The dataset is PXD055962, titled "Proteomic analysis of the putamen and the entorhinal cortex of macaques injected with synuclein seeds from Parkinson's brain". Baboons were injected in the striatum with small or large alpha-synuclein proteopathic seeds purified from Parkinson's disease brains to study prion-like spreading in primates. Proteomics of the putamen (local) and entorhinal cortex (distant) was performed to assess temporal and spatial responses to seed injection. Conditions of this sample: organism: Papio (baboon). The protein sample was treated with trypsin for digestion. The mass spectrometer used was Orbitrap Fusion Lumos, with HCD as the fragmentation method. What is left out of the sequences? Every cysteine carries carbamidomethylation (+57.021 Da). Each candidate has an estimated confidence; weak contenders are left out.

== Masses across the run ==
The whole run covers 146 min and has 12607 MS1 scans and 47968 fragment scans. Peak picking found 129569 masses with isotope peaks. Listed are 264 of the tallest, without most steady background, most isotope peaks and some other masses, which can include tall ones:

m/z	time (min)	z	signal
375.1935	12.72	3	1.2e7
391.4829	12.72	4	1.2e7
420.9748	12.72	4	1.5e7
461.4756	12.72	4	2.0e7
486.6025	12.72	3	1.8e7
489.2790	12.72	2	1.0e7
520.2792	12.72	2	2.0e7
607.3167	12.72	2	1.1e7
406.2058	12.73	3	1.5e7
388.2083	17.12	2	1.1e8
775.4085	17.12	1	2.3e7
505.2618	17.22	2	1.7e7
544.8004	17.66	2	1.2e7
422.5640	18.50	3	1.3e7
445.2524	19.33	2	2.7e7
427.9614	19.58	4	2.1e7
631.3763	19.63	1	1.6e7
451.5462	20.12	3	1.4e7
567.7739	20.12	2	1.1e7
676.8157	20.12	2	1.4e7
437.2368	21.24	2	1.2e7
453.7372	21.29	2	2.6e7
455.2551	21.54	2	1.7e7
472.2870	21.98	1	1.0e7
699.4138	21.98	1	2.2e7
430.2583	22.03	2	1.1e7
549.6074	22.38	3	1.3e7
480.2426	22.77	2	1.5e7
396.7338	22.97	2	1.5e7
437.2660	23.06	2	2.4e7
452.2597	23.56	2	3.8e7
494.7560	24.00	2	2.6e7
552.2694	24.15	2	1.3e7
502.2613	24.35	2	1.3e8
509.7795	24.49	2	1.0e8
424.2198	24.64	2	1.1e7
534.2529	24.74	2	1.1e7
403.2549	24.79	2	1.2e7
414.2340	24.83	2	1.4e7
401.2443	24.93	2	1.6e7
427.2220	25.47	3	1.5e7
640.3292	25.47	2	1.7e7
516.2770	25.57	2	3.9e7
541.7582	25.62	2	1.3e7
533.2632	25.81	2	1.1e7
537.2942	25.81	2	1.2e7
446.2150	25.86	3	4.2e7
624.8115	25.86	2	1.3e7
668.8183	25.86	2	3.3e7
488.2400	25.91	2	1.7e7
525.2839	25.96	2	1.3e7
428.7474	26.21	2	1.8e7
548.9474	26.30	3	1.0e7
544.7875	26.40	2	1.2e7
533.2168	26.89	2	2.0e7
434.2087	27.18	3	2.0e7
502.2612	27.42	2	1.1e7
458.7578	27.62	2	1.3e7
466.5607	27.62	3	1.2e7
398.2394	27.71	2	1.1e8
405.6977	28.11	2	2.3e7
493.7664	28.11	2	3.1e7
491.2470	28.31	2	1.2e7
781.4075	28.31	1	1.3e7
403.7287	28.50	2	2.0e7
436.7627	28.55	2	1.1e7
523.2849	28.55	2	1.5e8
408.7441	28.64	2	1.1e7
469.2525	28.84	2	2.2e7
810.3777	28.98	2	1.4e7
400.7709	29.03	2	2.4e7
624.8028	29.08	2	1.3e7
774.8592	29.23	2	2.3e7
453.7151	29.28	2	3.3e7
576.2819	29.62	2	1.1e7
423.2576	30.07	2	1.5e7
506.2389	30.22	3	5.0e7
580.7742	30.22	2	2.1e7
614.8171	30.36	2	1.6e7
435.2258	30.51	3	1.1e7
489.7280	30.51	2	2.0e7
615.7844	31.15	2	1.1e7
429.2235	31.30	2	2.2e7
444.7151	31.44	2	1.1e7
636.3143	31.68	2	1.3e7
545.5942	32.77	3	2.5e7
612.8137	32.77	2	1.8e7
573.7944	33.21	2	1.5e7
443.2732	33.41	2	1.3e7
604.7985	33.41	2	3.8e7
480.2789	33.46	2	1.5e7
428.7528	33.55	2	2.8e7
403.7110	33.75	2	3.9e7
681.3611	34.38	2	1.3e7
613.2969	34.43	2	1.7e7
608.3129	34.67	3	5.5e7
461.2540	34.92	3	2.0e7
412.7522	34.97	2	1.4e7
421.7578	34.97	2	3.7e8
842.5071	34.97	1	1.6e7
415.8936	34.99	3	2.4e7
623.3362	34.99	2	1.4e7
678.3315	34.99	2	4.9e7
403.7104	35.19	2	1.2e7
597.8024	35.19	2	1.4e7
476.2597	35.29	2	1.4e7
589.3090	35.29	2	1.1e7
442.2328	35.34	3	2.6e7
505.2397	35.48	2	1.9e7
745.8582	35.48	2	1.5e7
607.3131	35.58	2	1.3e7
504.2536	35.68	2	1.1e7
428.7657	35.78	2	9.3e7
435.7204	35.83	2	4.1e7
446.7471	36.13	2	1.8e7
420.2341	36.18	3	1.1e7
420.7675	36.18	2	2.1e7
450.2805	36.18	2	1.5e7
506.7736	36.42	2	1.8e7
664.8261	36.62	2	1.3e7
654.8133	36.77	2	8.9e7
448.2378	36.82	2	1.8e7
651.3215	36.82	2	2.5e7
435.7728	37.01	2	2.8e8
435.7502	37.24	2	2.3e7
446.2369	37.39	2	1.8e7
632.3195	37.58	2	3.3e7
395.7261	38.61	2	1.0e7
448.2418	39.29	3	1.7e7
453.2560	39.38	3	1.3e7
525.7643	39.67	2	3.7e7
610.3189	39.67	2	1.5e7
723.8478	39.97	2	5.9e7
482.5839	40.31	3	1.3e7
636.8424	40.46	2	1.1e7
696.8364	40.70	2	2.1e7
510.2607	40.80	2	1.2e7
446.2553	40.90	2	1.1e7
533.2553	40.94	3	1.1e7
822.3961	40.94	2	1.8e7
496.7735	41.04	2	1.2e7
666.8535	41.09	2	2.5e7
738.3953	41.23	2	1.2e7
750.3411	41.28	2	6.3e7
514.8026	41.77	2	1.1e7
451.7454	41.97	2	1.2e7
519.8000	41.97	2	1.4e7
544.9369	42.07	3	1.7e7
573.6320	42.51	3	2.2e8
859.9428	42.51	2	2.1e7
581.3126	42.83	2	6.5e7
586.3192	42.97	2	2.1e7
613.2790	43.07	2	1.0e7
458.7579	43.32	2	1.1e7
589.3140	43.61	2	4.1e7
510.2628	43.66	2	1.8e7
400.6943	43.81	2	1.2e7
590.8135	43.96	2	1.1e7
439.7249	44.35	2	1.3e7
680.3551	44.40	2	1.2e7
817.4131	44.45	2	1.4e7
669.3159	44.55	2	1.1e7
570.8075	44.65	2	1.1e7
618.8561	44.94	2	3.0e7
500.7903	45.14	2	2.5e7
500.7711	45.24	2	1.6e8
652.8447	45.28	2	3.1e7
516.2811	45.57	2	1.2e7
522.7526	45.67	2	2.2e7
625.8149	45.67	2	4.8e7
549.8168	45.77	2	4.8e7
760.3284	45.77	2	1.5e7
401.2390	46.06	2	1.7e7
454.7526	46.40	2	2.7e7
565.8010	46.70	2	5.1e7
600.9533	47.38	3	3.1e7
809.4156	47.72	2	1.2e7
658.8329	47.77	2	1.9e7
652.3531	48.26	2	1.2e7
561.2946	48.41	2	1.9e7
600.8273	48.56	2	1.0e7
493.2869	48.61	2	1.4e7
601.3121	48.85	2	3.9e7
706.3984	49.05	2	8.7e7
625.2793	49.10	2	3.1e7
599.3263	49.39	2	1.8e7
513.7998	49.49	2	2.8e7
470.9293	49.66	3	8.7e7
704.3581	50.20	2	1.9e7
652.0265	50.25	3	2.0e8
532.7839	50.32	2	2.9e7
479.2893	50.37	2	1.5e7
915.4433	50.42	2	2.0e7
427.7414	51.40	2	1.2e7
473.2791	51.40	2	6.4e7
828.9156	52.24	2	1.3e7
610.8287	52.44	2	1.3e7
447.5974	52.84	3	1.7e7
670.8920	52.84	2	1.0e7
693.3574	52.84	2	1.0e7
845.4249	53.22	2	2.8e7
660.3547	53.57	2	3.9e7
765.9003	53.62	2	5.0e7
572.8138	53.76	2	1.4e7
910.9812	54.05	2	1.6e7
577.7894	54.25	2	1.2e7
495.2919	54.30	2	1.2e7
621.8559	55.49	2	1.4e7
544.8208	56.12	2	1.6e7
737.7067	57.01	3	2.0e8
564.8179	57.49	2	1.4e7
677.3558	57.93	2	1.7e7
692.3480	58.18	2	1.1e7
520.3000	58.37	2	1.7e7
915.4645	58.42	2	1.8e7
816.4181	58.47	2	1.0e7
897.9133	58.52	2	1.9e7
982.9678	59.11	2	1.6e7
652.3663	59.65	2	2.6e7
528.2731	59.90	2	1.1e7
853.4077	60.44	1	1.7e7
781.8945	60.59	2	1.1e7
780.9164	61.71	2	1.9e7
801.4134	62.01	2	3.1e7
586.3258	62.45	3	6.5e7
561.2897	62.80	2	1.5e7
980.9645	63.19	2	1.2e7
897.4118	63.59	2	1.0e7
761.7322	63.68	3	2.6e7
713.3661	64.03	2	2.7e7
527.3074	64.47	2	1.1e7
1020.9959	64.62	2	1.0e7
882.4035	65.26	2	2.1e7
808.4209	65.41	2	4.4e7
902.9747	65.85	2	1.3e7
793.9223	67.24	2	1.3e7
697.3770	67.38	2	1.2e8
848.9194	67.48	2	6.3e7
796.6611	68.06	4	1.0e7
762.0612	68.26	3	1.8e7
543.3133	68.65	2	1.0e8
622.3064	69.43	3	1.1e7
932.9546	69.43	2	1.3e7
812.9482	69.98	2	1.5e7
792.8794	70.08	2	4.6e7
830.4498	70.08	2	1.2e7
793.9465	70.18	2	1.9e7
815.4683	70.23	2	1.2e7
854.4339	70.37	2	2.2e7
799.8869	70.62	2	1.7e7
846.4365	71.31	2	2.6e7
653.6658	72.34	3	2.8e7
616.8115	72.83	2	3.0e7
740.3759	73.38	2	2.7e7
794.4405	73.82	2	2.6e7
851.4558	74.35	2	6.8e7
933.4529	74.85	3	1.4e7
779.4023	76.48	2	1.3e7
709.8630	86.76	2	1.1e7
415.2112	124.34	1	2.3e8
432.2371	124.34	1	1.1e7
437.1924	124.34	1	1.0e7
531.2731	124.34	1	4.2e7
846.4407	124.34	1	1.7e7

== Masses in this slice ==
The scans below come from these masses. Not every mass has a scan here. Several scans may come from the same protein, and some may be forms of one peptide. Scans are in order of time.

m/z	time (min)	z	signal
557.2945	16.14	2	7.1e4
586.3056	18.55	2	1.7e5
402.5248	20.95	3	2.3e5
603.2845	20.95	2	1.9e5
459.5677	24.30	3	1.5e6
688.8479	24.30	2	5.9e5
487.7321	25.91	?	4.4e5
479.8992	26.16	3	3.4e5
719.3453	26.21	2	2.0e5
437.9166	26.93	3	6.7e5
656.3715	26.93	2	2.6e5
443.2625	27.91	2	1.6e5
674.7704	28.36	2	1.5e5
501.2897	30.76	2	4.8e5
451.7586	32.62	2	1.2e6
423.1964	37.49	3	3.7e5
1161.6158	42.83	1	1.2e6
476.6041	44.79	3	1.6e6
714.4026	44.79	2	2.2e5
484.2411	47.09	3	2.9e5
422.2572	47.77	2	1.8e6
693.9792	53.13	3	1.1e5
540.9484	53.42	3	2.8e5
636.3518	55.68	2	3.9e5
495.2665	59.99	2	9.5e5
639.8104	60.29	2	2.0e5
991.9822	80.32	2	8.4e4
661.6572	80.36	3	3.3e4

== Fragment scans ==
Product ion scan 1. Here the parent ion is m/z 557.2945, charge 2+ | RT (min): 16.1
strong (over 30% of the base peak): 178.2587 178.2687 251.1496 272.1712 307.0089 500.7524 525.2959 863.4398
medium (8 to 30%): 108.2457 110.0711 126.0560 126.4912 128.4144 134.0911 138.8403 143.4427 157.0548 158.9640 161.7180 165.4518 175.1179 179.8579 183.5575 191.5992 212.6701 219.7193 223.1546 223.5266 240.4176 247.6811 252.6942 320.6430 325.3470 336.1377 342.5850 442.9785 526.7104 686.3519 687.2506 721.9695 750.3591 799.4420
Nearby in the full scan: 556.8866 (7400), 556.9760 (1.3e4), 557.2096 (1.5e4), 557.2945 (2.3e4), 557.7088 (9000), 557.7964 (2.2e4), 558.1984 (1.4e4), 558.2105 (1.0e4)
Match: HLLSGSCIAR, 0.90
From: D-dopachrome decarboxylase (A0A2I3LT26, Papio anubis)
Assignments:
mz,ion
175.1179,y1
750.3591,y7
863.4398,y8
251.1496,b2
223.1546,a2
110.0711,immonium H

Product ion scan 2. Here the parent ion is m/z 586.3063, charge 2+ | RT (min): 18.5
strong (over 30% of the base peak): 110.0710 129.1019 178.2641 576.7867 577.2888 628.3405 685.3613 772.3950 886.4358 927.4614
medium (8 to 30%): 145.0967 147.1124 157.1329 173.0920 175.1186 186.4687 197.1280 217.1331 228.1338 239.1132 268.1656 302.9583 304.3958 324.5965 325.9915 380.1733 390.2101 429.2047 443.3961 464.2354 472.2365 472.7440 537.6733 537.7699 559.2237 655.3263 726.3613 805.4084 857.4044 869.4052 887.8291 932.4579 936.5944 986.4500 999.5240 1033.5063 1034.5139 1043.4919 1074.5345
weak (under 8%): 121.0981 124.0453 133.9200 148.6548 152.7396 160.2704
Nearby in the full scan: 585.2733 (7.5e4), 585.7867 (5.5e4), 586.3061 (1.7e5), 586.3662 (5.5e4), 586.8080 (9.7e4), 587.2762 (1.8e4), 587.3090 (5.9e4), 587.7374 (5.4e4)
Match: ATLNSGPGAQQK, 0.99
From: CAP-Gly domain containing linker protein 2 (CLIP2, A0A096MZQ8, Papio anubis)
Assignments:
mz,ion
147.1124,y1
628.3405,y6
685.3613,y7
772.3950,y8
886.4358,y9
999.5240,y10
173.0920,b2
129.1019,y1-H2O
869.4052,y9-NH3
268.1656,b3-H2O
145.0967,a2

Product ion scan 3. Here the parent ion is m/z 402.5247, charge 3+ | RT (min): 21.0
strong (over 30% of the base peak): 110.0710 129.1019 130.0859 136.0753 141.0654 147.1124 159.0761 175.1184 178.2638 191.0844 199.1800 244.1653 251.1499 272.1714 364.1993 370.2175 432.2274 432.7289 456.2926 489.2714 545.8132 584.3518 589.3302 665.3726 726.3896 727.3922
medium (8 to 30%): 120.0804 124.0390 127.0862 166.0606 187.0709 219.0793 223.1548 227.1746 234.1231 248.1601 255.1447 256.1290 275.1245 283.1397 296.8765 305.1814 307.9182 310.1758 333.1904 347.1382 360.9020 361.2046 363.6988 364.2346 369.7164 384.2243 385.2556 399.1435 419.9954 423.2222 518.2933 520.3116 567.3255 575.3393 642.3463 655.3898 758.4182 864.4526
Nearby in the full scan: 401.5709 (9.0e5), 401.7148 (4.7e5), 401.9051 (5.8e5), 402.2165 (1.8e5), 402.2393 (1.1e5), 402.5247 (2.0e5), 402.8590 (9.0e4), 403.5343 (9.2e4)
Match: GETCHTPLYK, 0.99
From: Contactin associated protein 1 (CNTNAP1, A0A096P5U7, Papio anubis)
Assignments:
mz,ion
147.1124,y1
310.1758,y2
520.3116,y4
758.4182,y6
187.0709,b2
129.1019,y1-H2O
130.0859,y1-NH3
159.0761,a2
110.0710,immonium H
136.0753,immonium Y
Likely co-fragmented peptide: M(+15.99)AQALPR, 2+, precursor 401.71. Ions: y1 175.1184, b2 219.0793, y2 272.1714, b3 347.1382, y3 385.2556, y4 456.2926, y5 584.3518, y6 655.3898

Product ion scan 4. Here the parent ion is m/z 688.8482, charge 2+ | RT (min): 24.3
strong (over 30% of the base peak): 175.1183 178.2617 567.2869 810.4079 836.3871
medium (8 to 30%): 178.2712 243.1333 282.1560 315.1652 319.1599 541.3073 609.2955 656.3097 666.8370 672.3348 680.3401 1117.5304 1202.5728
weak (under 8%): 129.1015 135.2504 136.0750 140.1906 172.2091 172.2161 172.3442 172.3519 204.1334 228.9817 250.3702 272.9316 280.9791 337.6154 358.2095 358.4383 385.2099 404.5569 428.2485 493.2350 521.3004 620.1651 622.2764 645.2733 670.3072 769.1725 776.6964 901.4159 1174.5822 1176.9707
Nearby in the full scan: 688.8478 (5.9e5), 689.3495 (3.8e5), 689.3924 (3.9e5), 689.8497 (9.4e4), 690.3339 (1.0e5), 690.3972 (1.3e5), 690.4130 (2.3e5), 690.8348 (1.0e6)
Match: LEAARPGDAGTYR, 0.90
From: Immunoglobulin superfamily member 8 (IGSF8, A0A8I5N8E1, Papio anubis)
Assignments:
mz,ion
175.1183,y1
567.2869,y5
836.3871,y8
243.1333,b2
385.2099,b4
541.3073,b5
810.4079,b8
1202.5728,b12
1117.5304,y11-NH3
1174.5822,a12
680.3401,prec-NH3++
136.0750,immonium Y

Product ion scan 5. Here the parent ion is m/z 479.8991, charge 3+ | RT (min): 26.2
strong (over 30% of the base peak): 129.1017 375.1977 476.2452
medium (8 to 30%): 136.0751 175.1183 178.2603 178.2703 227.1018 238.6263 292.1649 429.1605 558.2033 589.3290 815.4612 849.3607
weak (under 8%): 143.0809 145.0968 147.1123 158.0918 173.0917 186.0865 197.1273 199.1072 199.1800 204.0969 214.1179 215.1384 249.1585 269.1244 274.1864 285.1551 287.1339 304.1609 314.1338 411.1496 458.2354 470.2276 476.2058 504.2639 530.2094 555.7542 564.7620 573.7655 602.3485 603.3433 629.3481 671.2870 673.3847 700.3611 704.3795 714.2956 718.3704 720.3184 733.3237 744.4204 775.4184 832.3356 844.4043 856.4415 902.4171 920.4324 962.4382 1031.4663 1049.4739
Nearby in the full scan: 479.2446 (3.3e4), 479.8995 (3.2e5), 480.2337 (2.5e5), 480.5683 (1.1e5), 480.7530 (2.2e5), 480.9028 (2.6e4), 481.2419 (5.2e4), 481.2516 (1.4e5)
Match: YKPESDELTAER, 0.95
From: Protein disulfide-isomerase (P4HB, A0A096NTJ3, Papio anubis)
Assignments:
mz,ion
175.1183,y1
304.1609,y2
375.1977,y3
476.2452,y4
238.6263,y4++
589.3290,y5
718.3704,y6
920.4324,y8
1049.4739,y9
573.7655,y10++
292.1649,b2
720.3184,b6
849.3607,b7
962.4382,b8
158.0918,y1-NH3
287.1339,y2-NH3
458.2354,y4-H2O
700.3611,y6-H2O
902.4171,y8-H2O
1031.4663,y9-H2O
564.7620,y10-H2O++
832.3356,b7-NH3
145.0968,internal TA-CO
173.0917,internal TA
197.1273,internal LT-H2O
199.1072,internal PE-CO
215.1384,internal LT
227.1018,internal PE
314.1338,internal PES
429.1605,internal PESD
558.2033,internal PESDE
671.2870,internal PESDEL
136.0751,immonium Y
Likely co-fragmented peptide: AAAAAAALEAK, 2+, precursor 479.27. Ions: b2 143.0809, y1 147.1123, b3 214.1179, b4 285.1551, y6 602.3485, y7 673.3847, y8 744.4204, y9 815.4612

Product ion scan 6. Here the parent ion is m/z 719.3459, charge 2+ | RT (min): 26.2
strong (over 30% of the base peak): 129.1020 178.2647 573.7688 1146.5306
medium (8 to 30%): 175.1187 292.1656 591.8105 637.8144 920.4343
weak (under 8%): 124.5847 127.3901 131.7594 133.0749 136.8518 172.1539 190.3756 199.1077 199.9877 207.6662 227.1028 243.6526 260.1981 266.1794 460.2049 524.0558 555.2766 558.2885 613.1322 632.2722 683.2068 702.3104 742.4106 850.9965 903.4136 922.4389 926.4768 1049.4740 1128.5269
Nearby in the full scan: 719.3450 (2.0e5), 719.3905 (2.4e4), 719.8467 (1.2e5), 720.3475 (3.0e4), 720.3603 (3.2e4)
Same neutral mass as scan 5, in a different charge state and at about the same time. Recurring here: that scan's b2, y1, y8, y9 and y10++.
Match: YKPESDELTAER, 0.90
From: Protein disulfide-isomerase (P4HB, A0A096NTJ3, Papio anubis)
Assignments:
mz,ion
175.1187,y1
920.4343,y8
1049.4740,y9
1146.5306,y10
573.7688,y10++
637.8144,y11++
292.1656,b2
903.4136,y8-NH3
1128.5269,y10-H2O
702.3104,b6-H2O
199.1077,internal PE-CO
227.1028,internal PE

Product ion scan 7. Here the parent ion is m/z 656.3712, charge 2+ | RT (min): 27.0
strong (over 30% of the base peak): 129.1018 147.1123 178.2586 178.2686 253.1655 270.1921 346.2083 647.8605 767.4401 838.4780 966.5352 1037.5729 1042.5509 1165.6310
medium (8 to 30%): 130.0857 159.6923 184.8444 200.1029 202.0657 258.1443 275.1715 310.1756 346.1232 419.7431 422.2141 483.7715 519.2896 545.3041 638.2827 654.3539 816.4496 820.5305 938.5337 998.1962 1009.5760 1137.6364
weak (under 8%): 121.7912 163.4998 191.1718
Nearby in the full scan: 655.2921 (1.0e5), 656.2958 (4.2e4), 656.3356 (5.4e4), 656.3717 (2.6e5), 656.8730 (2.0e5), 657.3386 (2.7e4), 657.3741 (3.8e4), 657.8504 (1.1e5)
Match: LRPESALAQAQK, 0.99
From: Mitochondrial import receptor subunit TOM70 (A0A096MTQ6, Papio anubis)
Assignments:
mz,ion
147.1123,y1
275.1715,y2
346.2083,y3
545.3041,y5
816.4496,y8
1042.5509,y10
270.1921,b2
654.3539,b6
767.4401,b7
838.4780,b8
419.7431,b8++
966.5352,b9
483.7715,b9++
1037.5729,b10
519.2896,b10++
1165.6310,b11
129.1018,y1-H2O
130.0857,y1-NH3
258.1443,y2-NH3
253.1655,b2-NH3
1009.5760,a10
1137.6364,a11
647.8605,prec-NH3++
200.1029,internal AQ

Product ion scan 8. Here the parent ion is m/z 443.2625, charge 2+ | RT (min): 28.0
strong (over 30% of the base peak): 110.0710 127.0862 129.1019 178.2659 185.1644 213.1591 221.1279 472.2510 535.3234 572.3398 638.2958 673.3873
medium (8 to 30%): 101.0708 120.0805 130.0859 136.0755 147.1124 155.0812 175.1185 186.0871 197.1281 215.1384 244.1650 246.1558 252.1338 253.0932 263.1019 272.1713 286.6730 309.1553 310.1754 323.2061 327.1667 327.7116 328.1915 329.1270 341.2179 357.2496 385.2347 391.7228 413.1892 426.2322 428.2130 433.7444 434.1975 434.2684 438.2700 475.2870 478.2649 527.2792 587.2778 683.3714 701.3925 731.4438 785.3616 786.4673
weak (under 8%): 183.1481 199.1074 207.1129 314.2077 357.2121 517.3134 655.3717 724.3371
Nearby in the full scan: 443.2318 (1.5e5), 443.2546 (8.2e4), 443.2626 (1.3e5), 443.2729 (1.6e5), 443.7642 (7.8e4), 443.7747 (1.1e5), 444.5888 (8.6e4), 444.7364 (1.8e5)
Match: GPPVPPPPK, 0.99
From: Myc box-dependent-interacting protein 1 (BIN1, A0A096MWR5, Papio anubis)
Assignments:
mz,ion
147.1124,y1
244.1650,y2
341.2179,y3
438.2700,y4
535.3234,y5
731.4438,y7
155.0812,b2
252.1338,b3
129.1019,y1-H2O
130.0859,y1-NH3
323.2061,y3-H2O
127.0862,a2

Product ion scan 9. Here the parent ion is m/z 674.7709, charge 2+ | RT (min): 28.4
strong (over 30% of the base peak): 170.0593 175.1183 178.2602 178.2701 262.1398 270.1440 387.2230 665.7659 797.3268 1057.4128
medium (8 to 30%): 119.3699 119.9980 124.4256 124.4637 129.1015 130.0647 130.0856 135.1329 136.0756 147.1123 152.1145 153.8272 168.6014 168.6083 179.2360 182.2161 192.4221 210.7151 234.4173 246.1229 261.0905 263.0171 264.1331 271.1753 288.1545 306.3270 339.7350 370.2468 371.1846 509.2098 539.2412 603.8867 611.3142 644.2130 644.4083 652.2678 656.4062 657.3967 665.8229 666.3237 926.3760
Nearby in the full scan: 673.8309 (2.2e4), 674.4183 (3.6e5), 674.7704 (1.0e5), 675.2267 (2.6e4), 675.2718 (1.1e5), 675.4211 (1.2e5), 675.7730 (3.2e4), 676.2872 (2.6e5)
Match: QYMEEENYDK, 0.99
From: Mitochondrial import receptor subunit TOM70 (A0A096MTQ6, Papio anubis)
Assignments:
mz,ion
147.1123,y1
262.1398,y2
539.2412,y4
797.3268,y6
926.3760,y7
1057.4128,y8
129.1015,y1-H2O
130.0856,y1-NH3
264.1331,a2
665.7659,prec-H2O++
136.0756,immonium Y

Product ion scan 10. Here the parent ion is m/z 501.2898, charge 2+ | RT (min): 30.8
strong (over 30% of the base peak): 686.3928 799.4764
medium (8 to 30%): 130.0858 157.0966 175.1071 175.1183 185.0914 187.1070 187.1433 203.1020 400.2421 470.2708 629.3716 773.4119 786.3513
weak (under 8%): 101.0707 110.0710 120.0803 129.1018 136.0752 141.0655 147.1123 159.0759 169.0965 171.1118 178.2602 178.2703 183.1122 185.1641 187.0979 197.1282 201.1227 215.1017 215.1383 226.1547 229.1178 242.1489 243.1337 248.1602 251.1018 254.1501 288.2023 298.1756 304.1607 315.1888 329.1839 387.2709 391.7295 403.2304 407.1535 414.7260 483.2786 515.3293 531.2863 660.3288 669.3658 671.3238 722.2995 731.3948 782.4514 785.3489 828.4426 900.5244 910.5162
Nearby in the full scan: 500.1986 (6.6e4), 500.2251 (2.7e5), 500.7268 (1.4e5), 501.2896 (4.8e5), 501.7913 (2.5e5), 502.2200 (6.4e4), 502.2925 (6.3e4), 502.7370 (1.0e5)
Match: TTIGNQVIR, 0.99
From: Dynamin-3 (DNM3, A0A096MZS3, Papio anubis)
Assignments:
mz,ion
175.1183,y1
288.2023,y2
387.2709,y3
515.3293,y4
629.3716,y5
315.1888,y5++
686.3928,y6
799.4764,y7
400.2421,y7++
900.5244,y8
203.1020,b2
669.3658,y6-NH3
782.4514,y7-NH3
391.7295,y7-NH3++
185.0914,b2-H2O
298.1756,b3-H2O
175.1071,a2
171.1118,internal IG
187.1433,internal TI-CO
197.1282,internal TI-H2O
215.1383,internal TI
101.0707,immonium Q

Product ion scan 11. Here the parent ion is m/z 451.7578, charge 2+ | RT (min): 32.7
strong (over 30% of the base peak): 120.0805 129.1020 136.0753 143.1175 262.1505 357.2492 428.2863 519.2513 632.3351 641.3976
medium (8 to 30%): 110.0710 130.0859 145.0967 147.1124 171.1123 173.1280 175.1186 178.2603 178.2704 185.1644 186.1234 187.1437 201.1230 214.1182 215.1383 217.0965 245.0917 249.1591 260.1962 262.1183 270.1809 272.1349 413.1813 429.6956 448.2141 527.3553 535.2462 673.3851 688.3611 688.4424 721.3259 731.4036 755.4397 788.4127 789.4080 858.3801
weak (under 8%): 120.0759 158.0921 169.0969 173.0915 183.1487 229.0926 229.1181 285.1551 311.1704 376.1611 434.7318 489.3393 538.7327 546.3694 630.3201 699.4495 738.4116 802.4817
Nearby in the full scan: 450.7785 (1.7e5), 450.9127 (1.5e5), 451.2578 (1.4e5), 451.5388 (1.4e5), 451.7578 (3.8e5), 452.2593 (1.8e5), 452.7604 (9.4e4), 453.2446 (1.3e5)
Match: FNNVAPLK, 0.99
From: Contactin associated protein 1 (CNTNAP1, A0A096P5U7, Papio anubis)
Assignments:
mz,ion
147.1124,y1
260.1962,y2
357.2492,y3
428.2863,y4
527.3553,y5
641.3976,y6
755.4397,y7
262.1183,b2
376.1611,b3
129.1020,y1-H2O
130.0859,y1-NH3
738.4116,y7-NH3
245.0917,b2-NH3
285.1551,internal NVA
120.0805,immonium F
Likely co-fragmented peptide: GIVIATGDR, 2+, precursor 451.26. Ions: b2 171.1123, y1 175.1186, b3 270.1809, y4 448.2141, y5 519.2513, y6 632.3351, y7 731.4036

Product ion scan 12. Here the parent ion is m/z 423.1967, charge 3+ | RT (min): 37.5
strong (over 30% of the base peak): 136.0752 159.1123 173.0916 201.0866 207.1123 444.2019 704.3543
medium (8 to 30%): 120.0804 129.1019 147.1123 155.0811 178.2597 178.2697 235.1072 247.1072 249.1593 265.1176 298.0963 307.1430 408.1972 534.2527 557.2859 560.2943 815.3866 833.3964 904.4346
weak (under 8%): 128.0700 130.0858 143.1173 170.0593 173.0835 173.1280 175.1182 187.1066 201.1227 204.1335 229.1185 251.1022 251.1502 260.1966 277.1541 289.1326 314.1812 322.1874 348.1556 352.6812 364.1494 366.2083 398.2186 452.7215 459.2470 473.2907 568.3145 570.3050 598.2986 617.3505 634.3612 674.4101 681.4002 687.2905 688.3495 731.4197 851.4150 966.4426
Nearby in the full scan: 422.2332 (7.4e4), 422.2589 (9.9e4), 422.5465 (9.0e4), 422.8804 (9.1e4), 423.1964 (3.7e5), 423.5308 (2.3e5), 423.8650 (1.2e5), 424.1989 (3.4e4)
Match: AEYAEFLHCK, 0.99
From: Dynamin-3 (DNM3, A0A096MZS3, Papio anubis)
Assignments:
mz,ion
147.1123,y1
307.1430,y2
444.2019,y3
557.2859,y4
704.3543,y5
352.6812,y5++
833.3964,y6
904.4346,y7
452.7215,y7++
534.2527,y8++
201.0866,b2
364.1494,b3
129.1019,y1-H2O
130.0858,y1-NH3
289.1326,y2-H2O
815.3866,y6-H2O
408.1972,y6-H2O++
173.0916,a2
207.1123,internal YA-CO
235.1072,internal YA
251.1502,internal LH
298.0963,internal HC
348.1556,internal AEF
398.2186,internal FLH
120.0804,immonium F
136.0752,immonium Y
Likely co-fragmented peptide: SVIDYQTHFR, 3+, precursor 422.55. Ions: y1 175.1182, b2 187.1066, y2 322.1874, y3 459.2470, y4 560.2943, y5 688.3495, y6 851.4150, y7 966.4426

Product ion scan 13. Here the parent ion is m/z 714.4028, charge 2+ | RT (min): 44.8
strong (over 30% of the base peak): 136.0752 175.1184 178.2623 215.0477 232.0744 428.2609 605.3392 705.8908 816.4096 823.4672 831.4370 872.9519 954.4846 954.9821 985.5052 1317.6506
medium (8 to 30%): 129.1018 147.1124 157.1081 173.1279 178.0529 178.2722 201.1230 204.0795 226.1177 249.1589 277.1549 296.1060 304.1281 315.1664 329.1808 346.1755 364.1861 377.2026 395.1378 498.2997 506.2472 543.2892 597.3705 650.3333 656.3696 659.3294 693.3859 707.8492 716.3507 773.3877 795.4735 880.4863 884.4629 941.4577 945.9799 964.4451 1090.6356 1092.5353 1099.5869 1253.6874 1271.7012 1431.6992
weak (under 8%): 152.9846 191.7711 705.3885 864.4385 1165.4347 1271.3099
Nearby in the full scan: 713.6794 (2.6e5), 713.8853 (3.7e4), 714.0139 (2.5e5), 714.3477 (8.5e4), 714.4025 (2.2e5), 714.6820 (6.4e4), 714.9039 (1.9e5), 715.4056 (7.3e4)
Match: REVLVPEGPLYR, 0.99
From: Immunoglobulin superfamily member 8 (IGSF8, A0A8I5N8E1, Papio anubis)
Assignments:
mz,ion
175.1184,y1
605.3392,y5
831.4370,y7
1271.7012,y11
498.2997,b4
597.3705,b5
823.4672,b7
880.4863,b8
1253.6874,b11
157.1081,y1-H2O
795.4735,a7
705.8908,prec-NH3++
136.0752,immonium Y

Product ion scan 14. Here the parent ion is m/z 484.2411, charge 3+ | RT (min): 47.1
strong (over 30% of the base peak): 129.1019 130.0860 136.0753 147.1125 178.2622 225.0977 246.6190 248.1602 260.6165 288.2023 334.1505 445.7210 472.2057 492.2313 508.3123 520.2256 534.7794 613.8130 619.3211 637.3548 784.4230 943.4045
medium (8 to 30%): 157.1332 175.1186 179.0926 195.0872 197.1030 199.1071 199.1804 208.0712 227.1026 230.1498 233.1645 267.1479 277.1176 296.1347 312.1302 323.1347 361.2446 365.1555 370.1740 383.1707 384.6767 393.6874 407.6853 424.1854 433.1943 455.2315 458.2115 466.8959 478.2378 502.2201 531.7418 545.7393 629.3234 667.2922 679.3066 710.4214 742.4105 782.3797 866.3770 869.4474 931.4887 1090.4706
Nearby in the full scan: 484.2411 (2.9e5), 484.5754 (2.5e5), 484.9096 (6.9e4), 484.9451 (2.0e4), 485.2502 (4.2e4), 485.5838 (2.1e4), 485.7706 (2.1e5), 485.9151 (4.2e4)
Match: SHSAHFFEFLTK, 0.99
From: D-dopachrome decarboxylase (A0A2I3LT26, Papio anubis)
Assignments:
mz,ion
147.1125,y1
248.1602,y2
361.2446,y3
508.3123,y4
637.3548,y5
784.4230,y6
931.4887,y7
534.7794,y8++
613.8130,y10++
455.2315,y11+++
225.0977,b2
312.1302,b3
383.1707,b4
520.2256,b5
260.6165,b5++
667.2922,b6
334.1505,b6++
407.6853,b7++
943.4045,b8
472.2057,b8++
1090.4706,b9
545.7393,b9++
129.1019,y1-H2O
130.0860,y1-NH3
230.1498,y2-H2O
365.1555,b4-H2O
502.2201,b5-H2O
197.1030,a2
492.2313,a5
478.2378,prec-H2O+++
277.1176,internal FE
296.1347,internal HSA
424.1854,internal FFE
433.1943,internal HSAH

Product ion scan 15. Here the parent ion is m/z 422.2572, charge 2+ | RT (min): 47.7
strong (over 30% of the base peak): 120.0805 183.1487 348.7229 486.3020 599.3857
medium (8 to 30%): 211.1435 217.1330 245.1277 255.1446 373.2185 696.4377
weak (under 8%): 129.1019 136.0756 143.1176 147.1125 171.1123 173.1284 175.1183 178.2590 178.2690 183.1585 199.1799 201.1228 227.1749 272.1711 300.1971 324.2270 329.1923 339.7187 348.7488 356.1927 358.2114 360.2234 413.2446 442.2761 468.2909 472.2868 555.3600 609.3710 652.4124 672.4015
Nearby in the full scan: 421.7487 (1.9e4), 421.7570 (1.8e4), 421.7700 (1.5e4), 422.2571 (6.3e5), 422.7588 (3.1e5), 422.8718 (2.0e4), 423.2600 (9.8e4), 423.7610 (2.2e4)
Match: FPIITPR, 0.99
From: Hyaluronan and proteoglycan link protein 2 (HAPLN2, A0A096MRW4, Papio anubis)
Assignments:
mz,ion
175.1183,y1
272.1711,y2
373.2185,y3
486.3020,y4
599.3857,y5
300.1971,y5++
696.4377,y6
348.7229,y6++
245.1277,b2
358.2114,b3
255.1446,y2-NH3
356.1927,y3-NH3
468.2909,y4-H2O
339.7187,y6-H2O++
217.1330,a2
183.1487,internal PI-CO
199.1799,internal II-CO
211.1435,internal PI
227.1749,internal II
324.2270,internal PII
120.0805,immonium F

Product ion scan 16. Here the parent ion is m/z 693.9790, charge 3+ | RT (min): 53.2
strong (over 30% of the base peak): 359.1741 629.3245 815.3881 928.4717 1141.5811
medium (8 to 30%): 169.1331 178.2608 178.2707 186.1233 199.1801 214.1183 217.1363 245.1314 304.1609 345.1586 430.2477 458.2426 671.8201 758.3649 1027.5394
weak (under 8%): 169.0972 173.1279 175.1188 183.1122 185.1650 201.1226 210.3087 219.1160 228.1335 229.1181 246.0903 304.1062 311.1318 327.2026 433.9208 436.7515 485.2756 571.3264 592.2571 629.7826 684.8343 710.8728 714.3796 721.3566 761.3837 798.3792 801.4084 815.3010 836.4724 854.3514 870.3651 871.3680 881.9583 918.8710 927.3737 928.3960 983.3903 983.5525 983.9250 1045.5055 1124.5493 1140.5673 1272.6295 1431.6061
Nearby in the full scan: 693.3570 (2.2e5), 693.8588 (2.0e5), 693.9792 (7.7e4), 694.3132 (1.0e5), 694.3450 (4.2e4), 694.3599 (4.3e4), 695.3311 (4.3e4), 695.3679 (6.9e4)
Match: ILNN(+0.98)GHSFNVEFDDSQDK, 0.40; ILNNGHSFN(+0.98)VEFDDSQDK, 0.35
Localization is not certain.
From: Carbonic anhydrase (CA2, A0A096NDF1, Papio anubis), if the peptide is right
Assignments for the leading candidate:
mz,ion
592.2571,y5
854.3514,y7
983.3903,y8
870.3651,y15++
927.3737,y16++
983.9250,y17++
918.8710,y16-NH3++
199.1801,a2

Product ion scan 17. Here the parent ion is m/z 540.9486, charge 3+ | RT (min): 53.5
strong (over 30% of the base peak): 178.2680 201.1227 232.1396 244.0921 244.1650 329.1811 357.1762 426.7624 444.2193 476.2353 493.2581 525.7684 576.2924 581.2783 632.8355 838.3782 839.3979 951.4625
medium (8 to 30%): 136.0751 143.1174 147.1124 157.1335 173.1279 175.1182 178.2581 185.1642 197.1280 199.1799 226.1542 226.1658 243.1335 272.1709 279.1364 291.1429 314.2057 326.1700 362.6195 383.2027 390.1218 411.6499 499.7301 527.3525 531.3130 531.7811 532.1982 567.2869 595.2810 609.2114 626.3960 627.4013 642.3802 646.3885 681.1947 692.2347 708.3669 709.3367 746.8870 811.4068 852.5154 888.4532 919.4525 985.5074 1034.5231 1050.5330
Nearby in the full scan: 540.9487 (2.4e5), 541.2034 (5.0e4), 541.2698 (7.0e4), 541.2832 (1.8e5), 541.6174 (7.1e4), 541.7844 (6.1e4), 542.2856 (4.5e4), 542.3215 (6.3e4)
Match: unknown

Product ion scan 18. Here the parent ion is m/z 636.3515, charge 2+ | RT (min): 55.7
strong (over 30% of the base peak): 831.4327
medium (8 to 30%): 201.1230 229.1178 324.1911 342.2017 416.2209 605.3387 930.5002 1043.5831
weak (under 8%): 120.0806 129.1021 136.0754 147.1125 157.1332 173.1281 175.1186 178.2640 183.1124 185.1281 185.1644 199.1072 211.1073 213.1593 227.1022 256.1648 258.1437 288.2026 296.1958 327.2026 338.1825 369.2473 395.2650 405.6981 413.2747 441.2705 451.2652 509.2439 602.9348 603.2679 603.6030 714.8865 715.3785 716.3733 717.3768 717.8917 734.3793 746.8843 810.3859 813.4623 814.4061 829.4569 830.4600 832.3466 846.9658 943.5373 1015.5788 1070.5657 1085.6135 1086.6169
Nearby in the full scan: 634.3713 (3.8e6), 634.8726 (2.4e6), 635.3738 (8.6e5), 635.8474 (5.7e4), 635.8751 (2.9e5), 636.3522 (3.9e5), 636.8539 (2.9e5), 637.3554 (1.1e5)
Compared with scan 13, this peptide measures about 156.10 Da lighter. Recurring here: scan 13's y1, y5 and y7. Shifted by that mass: that scan's b4 to 342.2017 (b3 here), b5 to 441.2705 (b4 here).
Match: EVLVPEGPLYR, 0.99
From: Immunoglobulin superfamily member 8 (IGSF8, A0A8I5N8E1, Papio anubis)
Assignments:
mz,ion
175.1186,y1
338.1825,y2
451.2652,y3
605.3387,y5
734.3793,y6
831.4327,y7
416.2209,y7++
930.5002,y8
1043.5831,y9
229.1178,b2
342.2017,b3
441.2705,b4
716.3733,y6-H2O
814.4061,y7-NH3
211.1073,b2-H2O
324.1911,b3-H2O
201.1230,a2
413.2747,a4
185.1644,internal VL-CO
199.1072,internal PE-CO
213.1593,internal VL
227.1022,internal PE
136.0754,immonium Y

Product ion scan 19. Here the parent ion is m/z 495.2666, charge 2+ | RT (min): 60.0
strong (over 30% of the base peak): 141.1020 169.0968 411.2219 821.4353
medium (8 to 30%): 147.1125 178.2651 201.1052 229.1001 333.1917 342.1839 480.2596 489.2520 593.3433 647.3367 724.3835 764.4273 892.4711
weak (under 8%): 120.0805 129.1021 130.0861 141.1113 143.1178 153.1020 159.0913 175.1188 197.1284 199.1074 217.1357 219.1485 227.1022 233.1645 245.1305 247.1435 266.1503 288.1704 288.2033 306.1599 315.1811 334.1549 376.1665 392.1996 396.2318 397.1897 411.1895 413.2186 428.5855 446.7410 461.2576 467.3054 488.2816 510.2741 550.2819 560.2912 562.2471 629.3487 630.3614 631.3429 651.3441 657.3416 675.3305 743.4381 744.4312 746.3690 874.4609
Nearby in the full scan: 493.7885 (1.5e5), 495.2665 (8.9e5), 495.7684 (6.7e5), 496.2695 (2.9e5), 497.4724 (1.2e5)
Match: PAPMIFWK, 0.99
From: OX-2 membrane glycoprotein (CD200, A0A2I3LGN1, Papio anubis)
Assignments:
mz,ion
147.1125,y1
333.1917,y2
480.2596,y3
593.3433,y4
724.3835,y5
821.4353,y6
411.2219,y6++
892.4711,y7
446.7410,y7++
169.0968,b2
266.1503,b3
397.1897,b4
510.2741,b5
657.3416,b6
129.1021,y1-H2O
130.0861,y1-NH3
315.1811,y2-H2O
141.1020,a2
629.3487,a6
201.1052,internal PM-CO
217.1357,internal MI-CO
229.1001,internal PM
245.1305,internal MI
306.1599,internal FW-CO
334.1549,internal FW
342.1839,internal PMI
392.1996,internal MIF
413.2186,internal APMI
489.2520,internal PMIF
675.3305,internal PMIFW
120.0805,immonium F
159.0913,immonium W

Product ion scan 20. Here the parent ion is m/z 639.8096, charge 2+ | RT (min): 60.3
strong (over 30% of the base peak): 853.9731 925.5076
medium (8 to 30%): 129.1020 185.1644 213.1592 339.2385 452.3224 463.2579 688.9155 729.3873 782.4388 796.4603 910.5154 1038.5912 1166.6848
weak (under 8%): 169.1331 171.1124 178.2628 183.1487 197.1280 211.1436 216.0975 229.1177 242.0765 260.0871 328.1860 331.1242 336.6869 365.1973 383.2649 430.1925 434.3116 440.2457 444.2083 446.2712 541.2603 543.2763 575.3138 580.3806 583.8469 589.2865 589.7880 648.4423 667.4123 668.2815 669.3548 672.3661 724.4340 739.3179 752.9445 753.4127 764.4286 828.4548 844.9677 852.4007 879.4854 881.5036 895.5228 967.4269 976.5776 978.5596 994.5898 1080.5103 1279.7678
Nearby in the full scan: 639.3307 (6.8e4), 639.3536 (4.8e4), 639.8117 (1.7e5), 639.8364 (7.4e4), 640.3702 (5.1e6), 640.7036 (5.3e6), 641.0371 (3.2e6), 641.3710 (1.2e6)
Match: TPLDLACEFGR, 0.90
From: Caskin-2 (CASKIN2, A0A096NSV7, Papio anubis)
Assignments:
mz,ion
668.2815,y5
739.3179,y6
852.4007,y7
967.4269,y8
1080.5103,y9
589.2865,y10++
171.1124,a2
589.7880,y10++ 13C
Likely co-fragmented peptide: VLDSGAPIKIPVGPETLGR, 3+, precursor 640.37. Ions: b2 213.1592, b3 328.1860, y4 446.2712, b6 543.2763, y5 575.3138, y6 672.3661, y7 729.3873, b8 753.4127, y8 828.4548, b9 881.5036, y9 925.5076, b10 994.5898, y10 1038.5912, y11 1166.6848, y12 1279.7678

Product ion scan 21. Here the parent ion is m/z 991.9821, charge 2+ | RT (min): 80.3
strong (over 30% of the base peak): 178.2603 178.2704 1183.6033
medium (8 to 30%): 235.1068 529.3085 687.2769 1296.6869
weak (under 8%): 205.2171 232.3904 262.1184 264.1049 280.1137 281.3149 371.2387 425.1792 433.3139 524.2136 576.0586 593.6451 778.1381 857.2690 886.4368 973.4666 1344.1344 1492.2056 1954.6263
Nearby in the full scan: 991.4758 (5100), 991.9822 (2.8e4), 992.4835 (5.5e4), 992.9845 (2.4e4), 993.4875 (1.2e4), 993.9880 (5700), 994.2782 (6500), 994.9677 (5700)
Match: DFFNYLPLSNQDSAPVR, 0.90
From: Propionyl-CoA carboxylase beta chain, mitochondrial (PCCB, A0A2I3LLJ1, Papio anubis)
Assignments:
mz,ion
371.2387,y3
529.3085,y5
886.4368,y8
973.4666,y9
1183.6033,y11
1296.6869,y12
524.2136,b4
687.2769,b5
235.1068,a2
262.1184,internal FN
425.1792,internal FNY

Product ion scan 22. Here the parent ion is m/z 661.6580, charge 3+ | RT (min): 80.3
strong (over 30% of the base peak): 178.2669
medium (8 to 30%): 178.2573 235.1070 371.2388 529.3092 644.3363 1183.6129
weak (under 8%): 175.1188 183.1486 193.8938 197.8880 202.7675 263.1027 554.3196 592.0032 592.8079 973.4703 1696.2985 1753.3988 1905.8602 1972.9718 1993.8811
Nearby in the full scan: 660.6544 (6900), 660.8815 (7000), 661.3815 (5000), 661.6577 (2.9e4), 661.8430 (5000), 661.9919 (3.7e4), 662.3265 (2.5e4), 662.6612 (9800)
Same neutral mass as scan 21, at another charge and at about the same time. The peaks in common include that scan's y3, y5, y9 and y11.
Match: DFFNYLPLSNQDSAPVR, 0.90
From: Propionyl-CoA carboxylase beta chain, mitochondrial (PCCB, A0A2I3LLJ1, Papio anubis)
Assignments:
mz,ion
175.1188,y1
371.2388,y3
529.3092,y5
644.3363,y6
973.4703,y9
1183.6129,y11
263.1027,b2
235.1070,a2

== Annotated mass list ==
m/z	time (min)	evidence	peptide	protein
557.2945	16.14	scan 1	HLLSGSCIAR	D-dopachrome decarboxylase (A0A2I3LT26)
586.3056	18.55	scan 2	ATLNSGPGAQQK	CLIP2
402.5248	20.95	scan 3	GETCHTPLYK	CNTNAP1
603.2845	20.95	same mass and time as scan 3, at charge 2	GETCHTPLYK	CNTNAP1
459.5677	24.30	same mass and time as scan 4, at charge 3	LEAARPGDAGTYR	IGSF8
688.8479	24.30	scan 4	LEAARPGDAGTYR	IGSF8
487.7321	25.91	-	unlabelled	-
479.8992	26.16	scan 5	YKPESDELTAER	P4HB
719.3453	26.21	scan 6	YKPESDELTAER	P4HB
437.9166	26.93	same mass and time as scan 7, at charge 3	LRPESALAQAQK	Mitochondrial import receptor subunit TOM70 (A0A096MTQ6)
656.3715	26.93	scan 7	LRPESALAQAQK	Mitochondrial import receptor subunit TOM70 (A0A096MTQ6)
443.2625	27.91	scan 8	GPPVPPPPK	BIN1
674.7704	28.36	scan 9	QYMEEENYDK	Mitochondrial import receptor subunit TOM70 (A0A096MTQ6)
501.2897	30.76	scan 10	TTIGNQVIR	DNM3
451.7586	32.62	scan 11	FNNVAPLK	CNTNAP1
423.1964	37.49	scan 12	AEYAEFLHCK	DNM3
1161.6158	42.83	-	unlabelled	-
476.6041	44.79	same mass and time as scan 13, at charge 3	REVLVPEGPLYR	IGSF8
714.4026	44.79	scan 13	REVLVPEGPLYR	IGSF8
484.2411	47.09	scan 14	SHSAHFFEFLTK	D-dopachrome decarboxylase (A0A2I3LT26)
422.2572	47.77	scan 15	FPIITPR	HAPLN2
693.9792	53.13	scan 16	ILNN(+0.98)GHSFNVEFDDSQDK (only a guess)	CA2, if the peptide is right
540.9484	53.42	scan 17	unlabelled	-
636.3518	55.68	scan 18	EVLVPEGPLYR	IGSF8
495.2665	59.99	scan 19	PAPMIFWK	CD200
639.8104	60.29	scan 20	TPLDLACEFGR	CASKIN2
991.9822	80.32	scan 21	DFFNYLPLSNQDSAPVR	PCCB
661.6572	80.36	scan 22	DFFNYLPLSNQDSAPVR	PCCB

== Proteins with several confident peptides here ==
- Scans 1 and 14: 2 peptides of D-dopachrome decarboxylase (A0A2I3LT26, Papio anubis). These scans cover residues 76-87 and 117-126 of its 164 residues.
- Scans 3 and 11: 2 peptides of Contactin associated protein 1 (CNTNAP1, A0A096P5U7, Papio anubis). These scans cover residues 573-582 and 1215-1222 of its 1380 residues.
- Scans 4, 13 and 18: 3 peptides of Immunoglobulin superfamily member 8 (IGSF8, A0A8I5N8E1, Papio anubis). These scans cover residues 31-42 and 396-408 of its 617 residues.
- Scans 7 and 9: 2 peptides of Mitochondrial import receptor subunit TOM70 (A0A096MTQ6, Papio anubis). These scans cover residues 303-312 and 430-441 of its 603 residues.
- Scans 10 and 12: 2 peptides of Dynamin-3 (DNM3, A0A096MZS3, Papio anubis). These scans cover residues 78-87 and 510-518 of its 863 residues.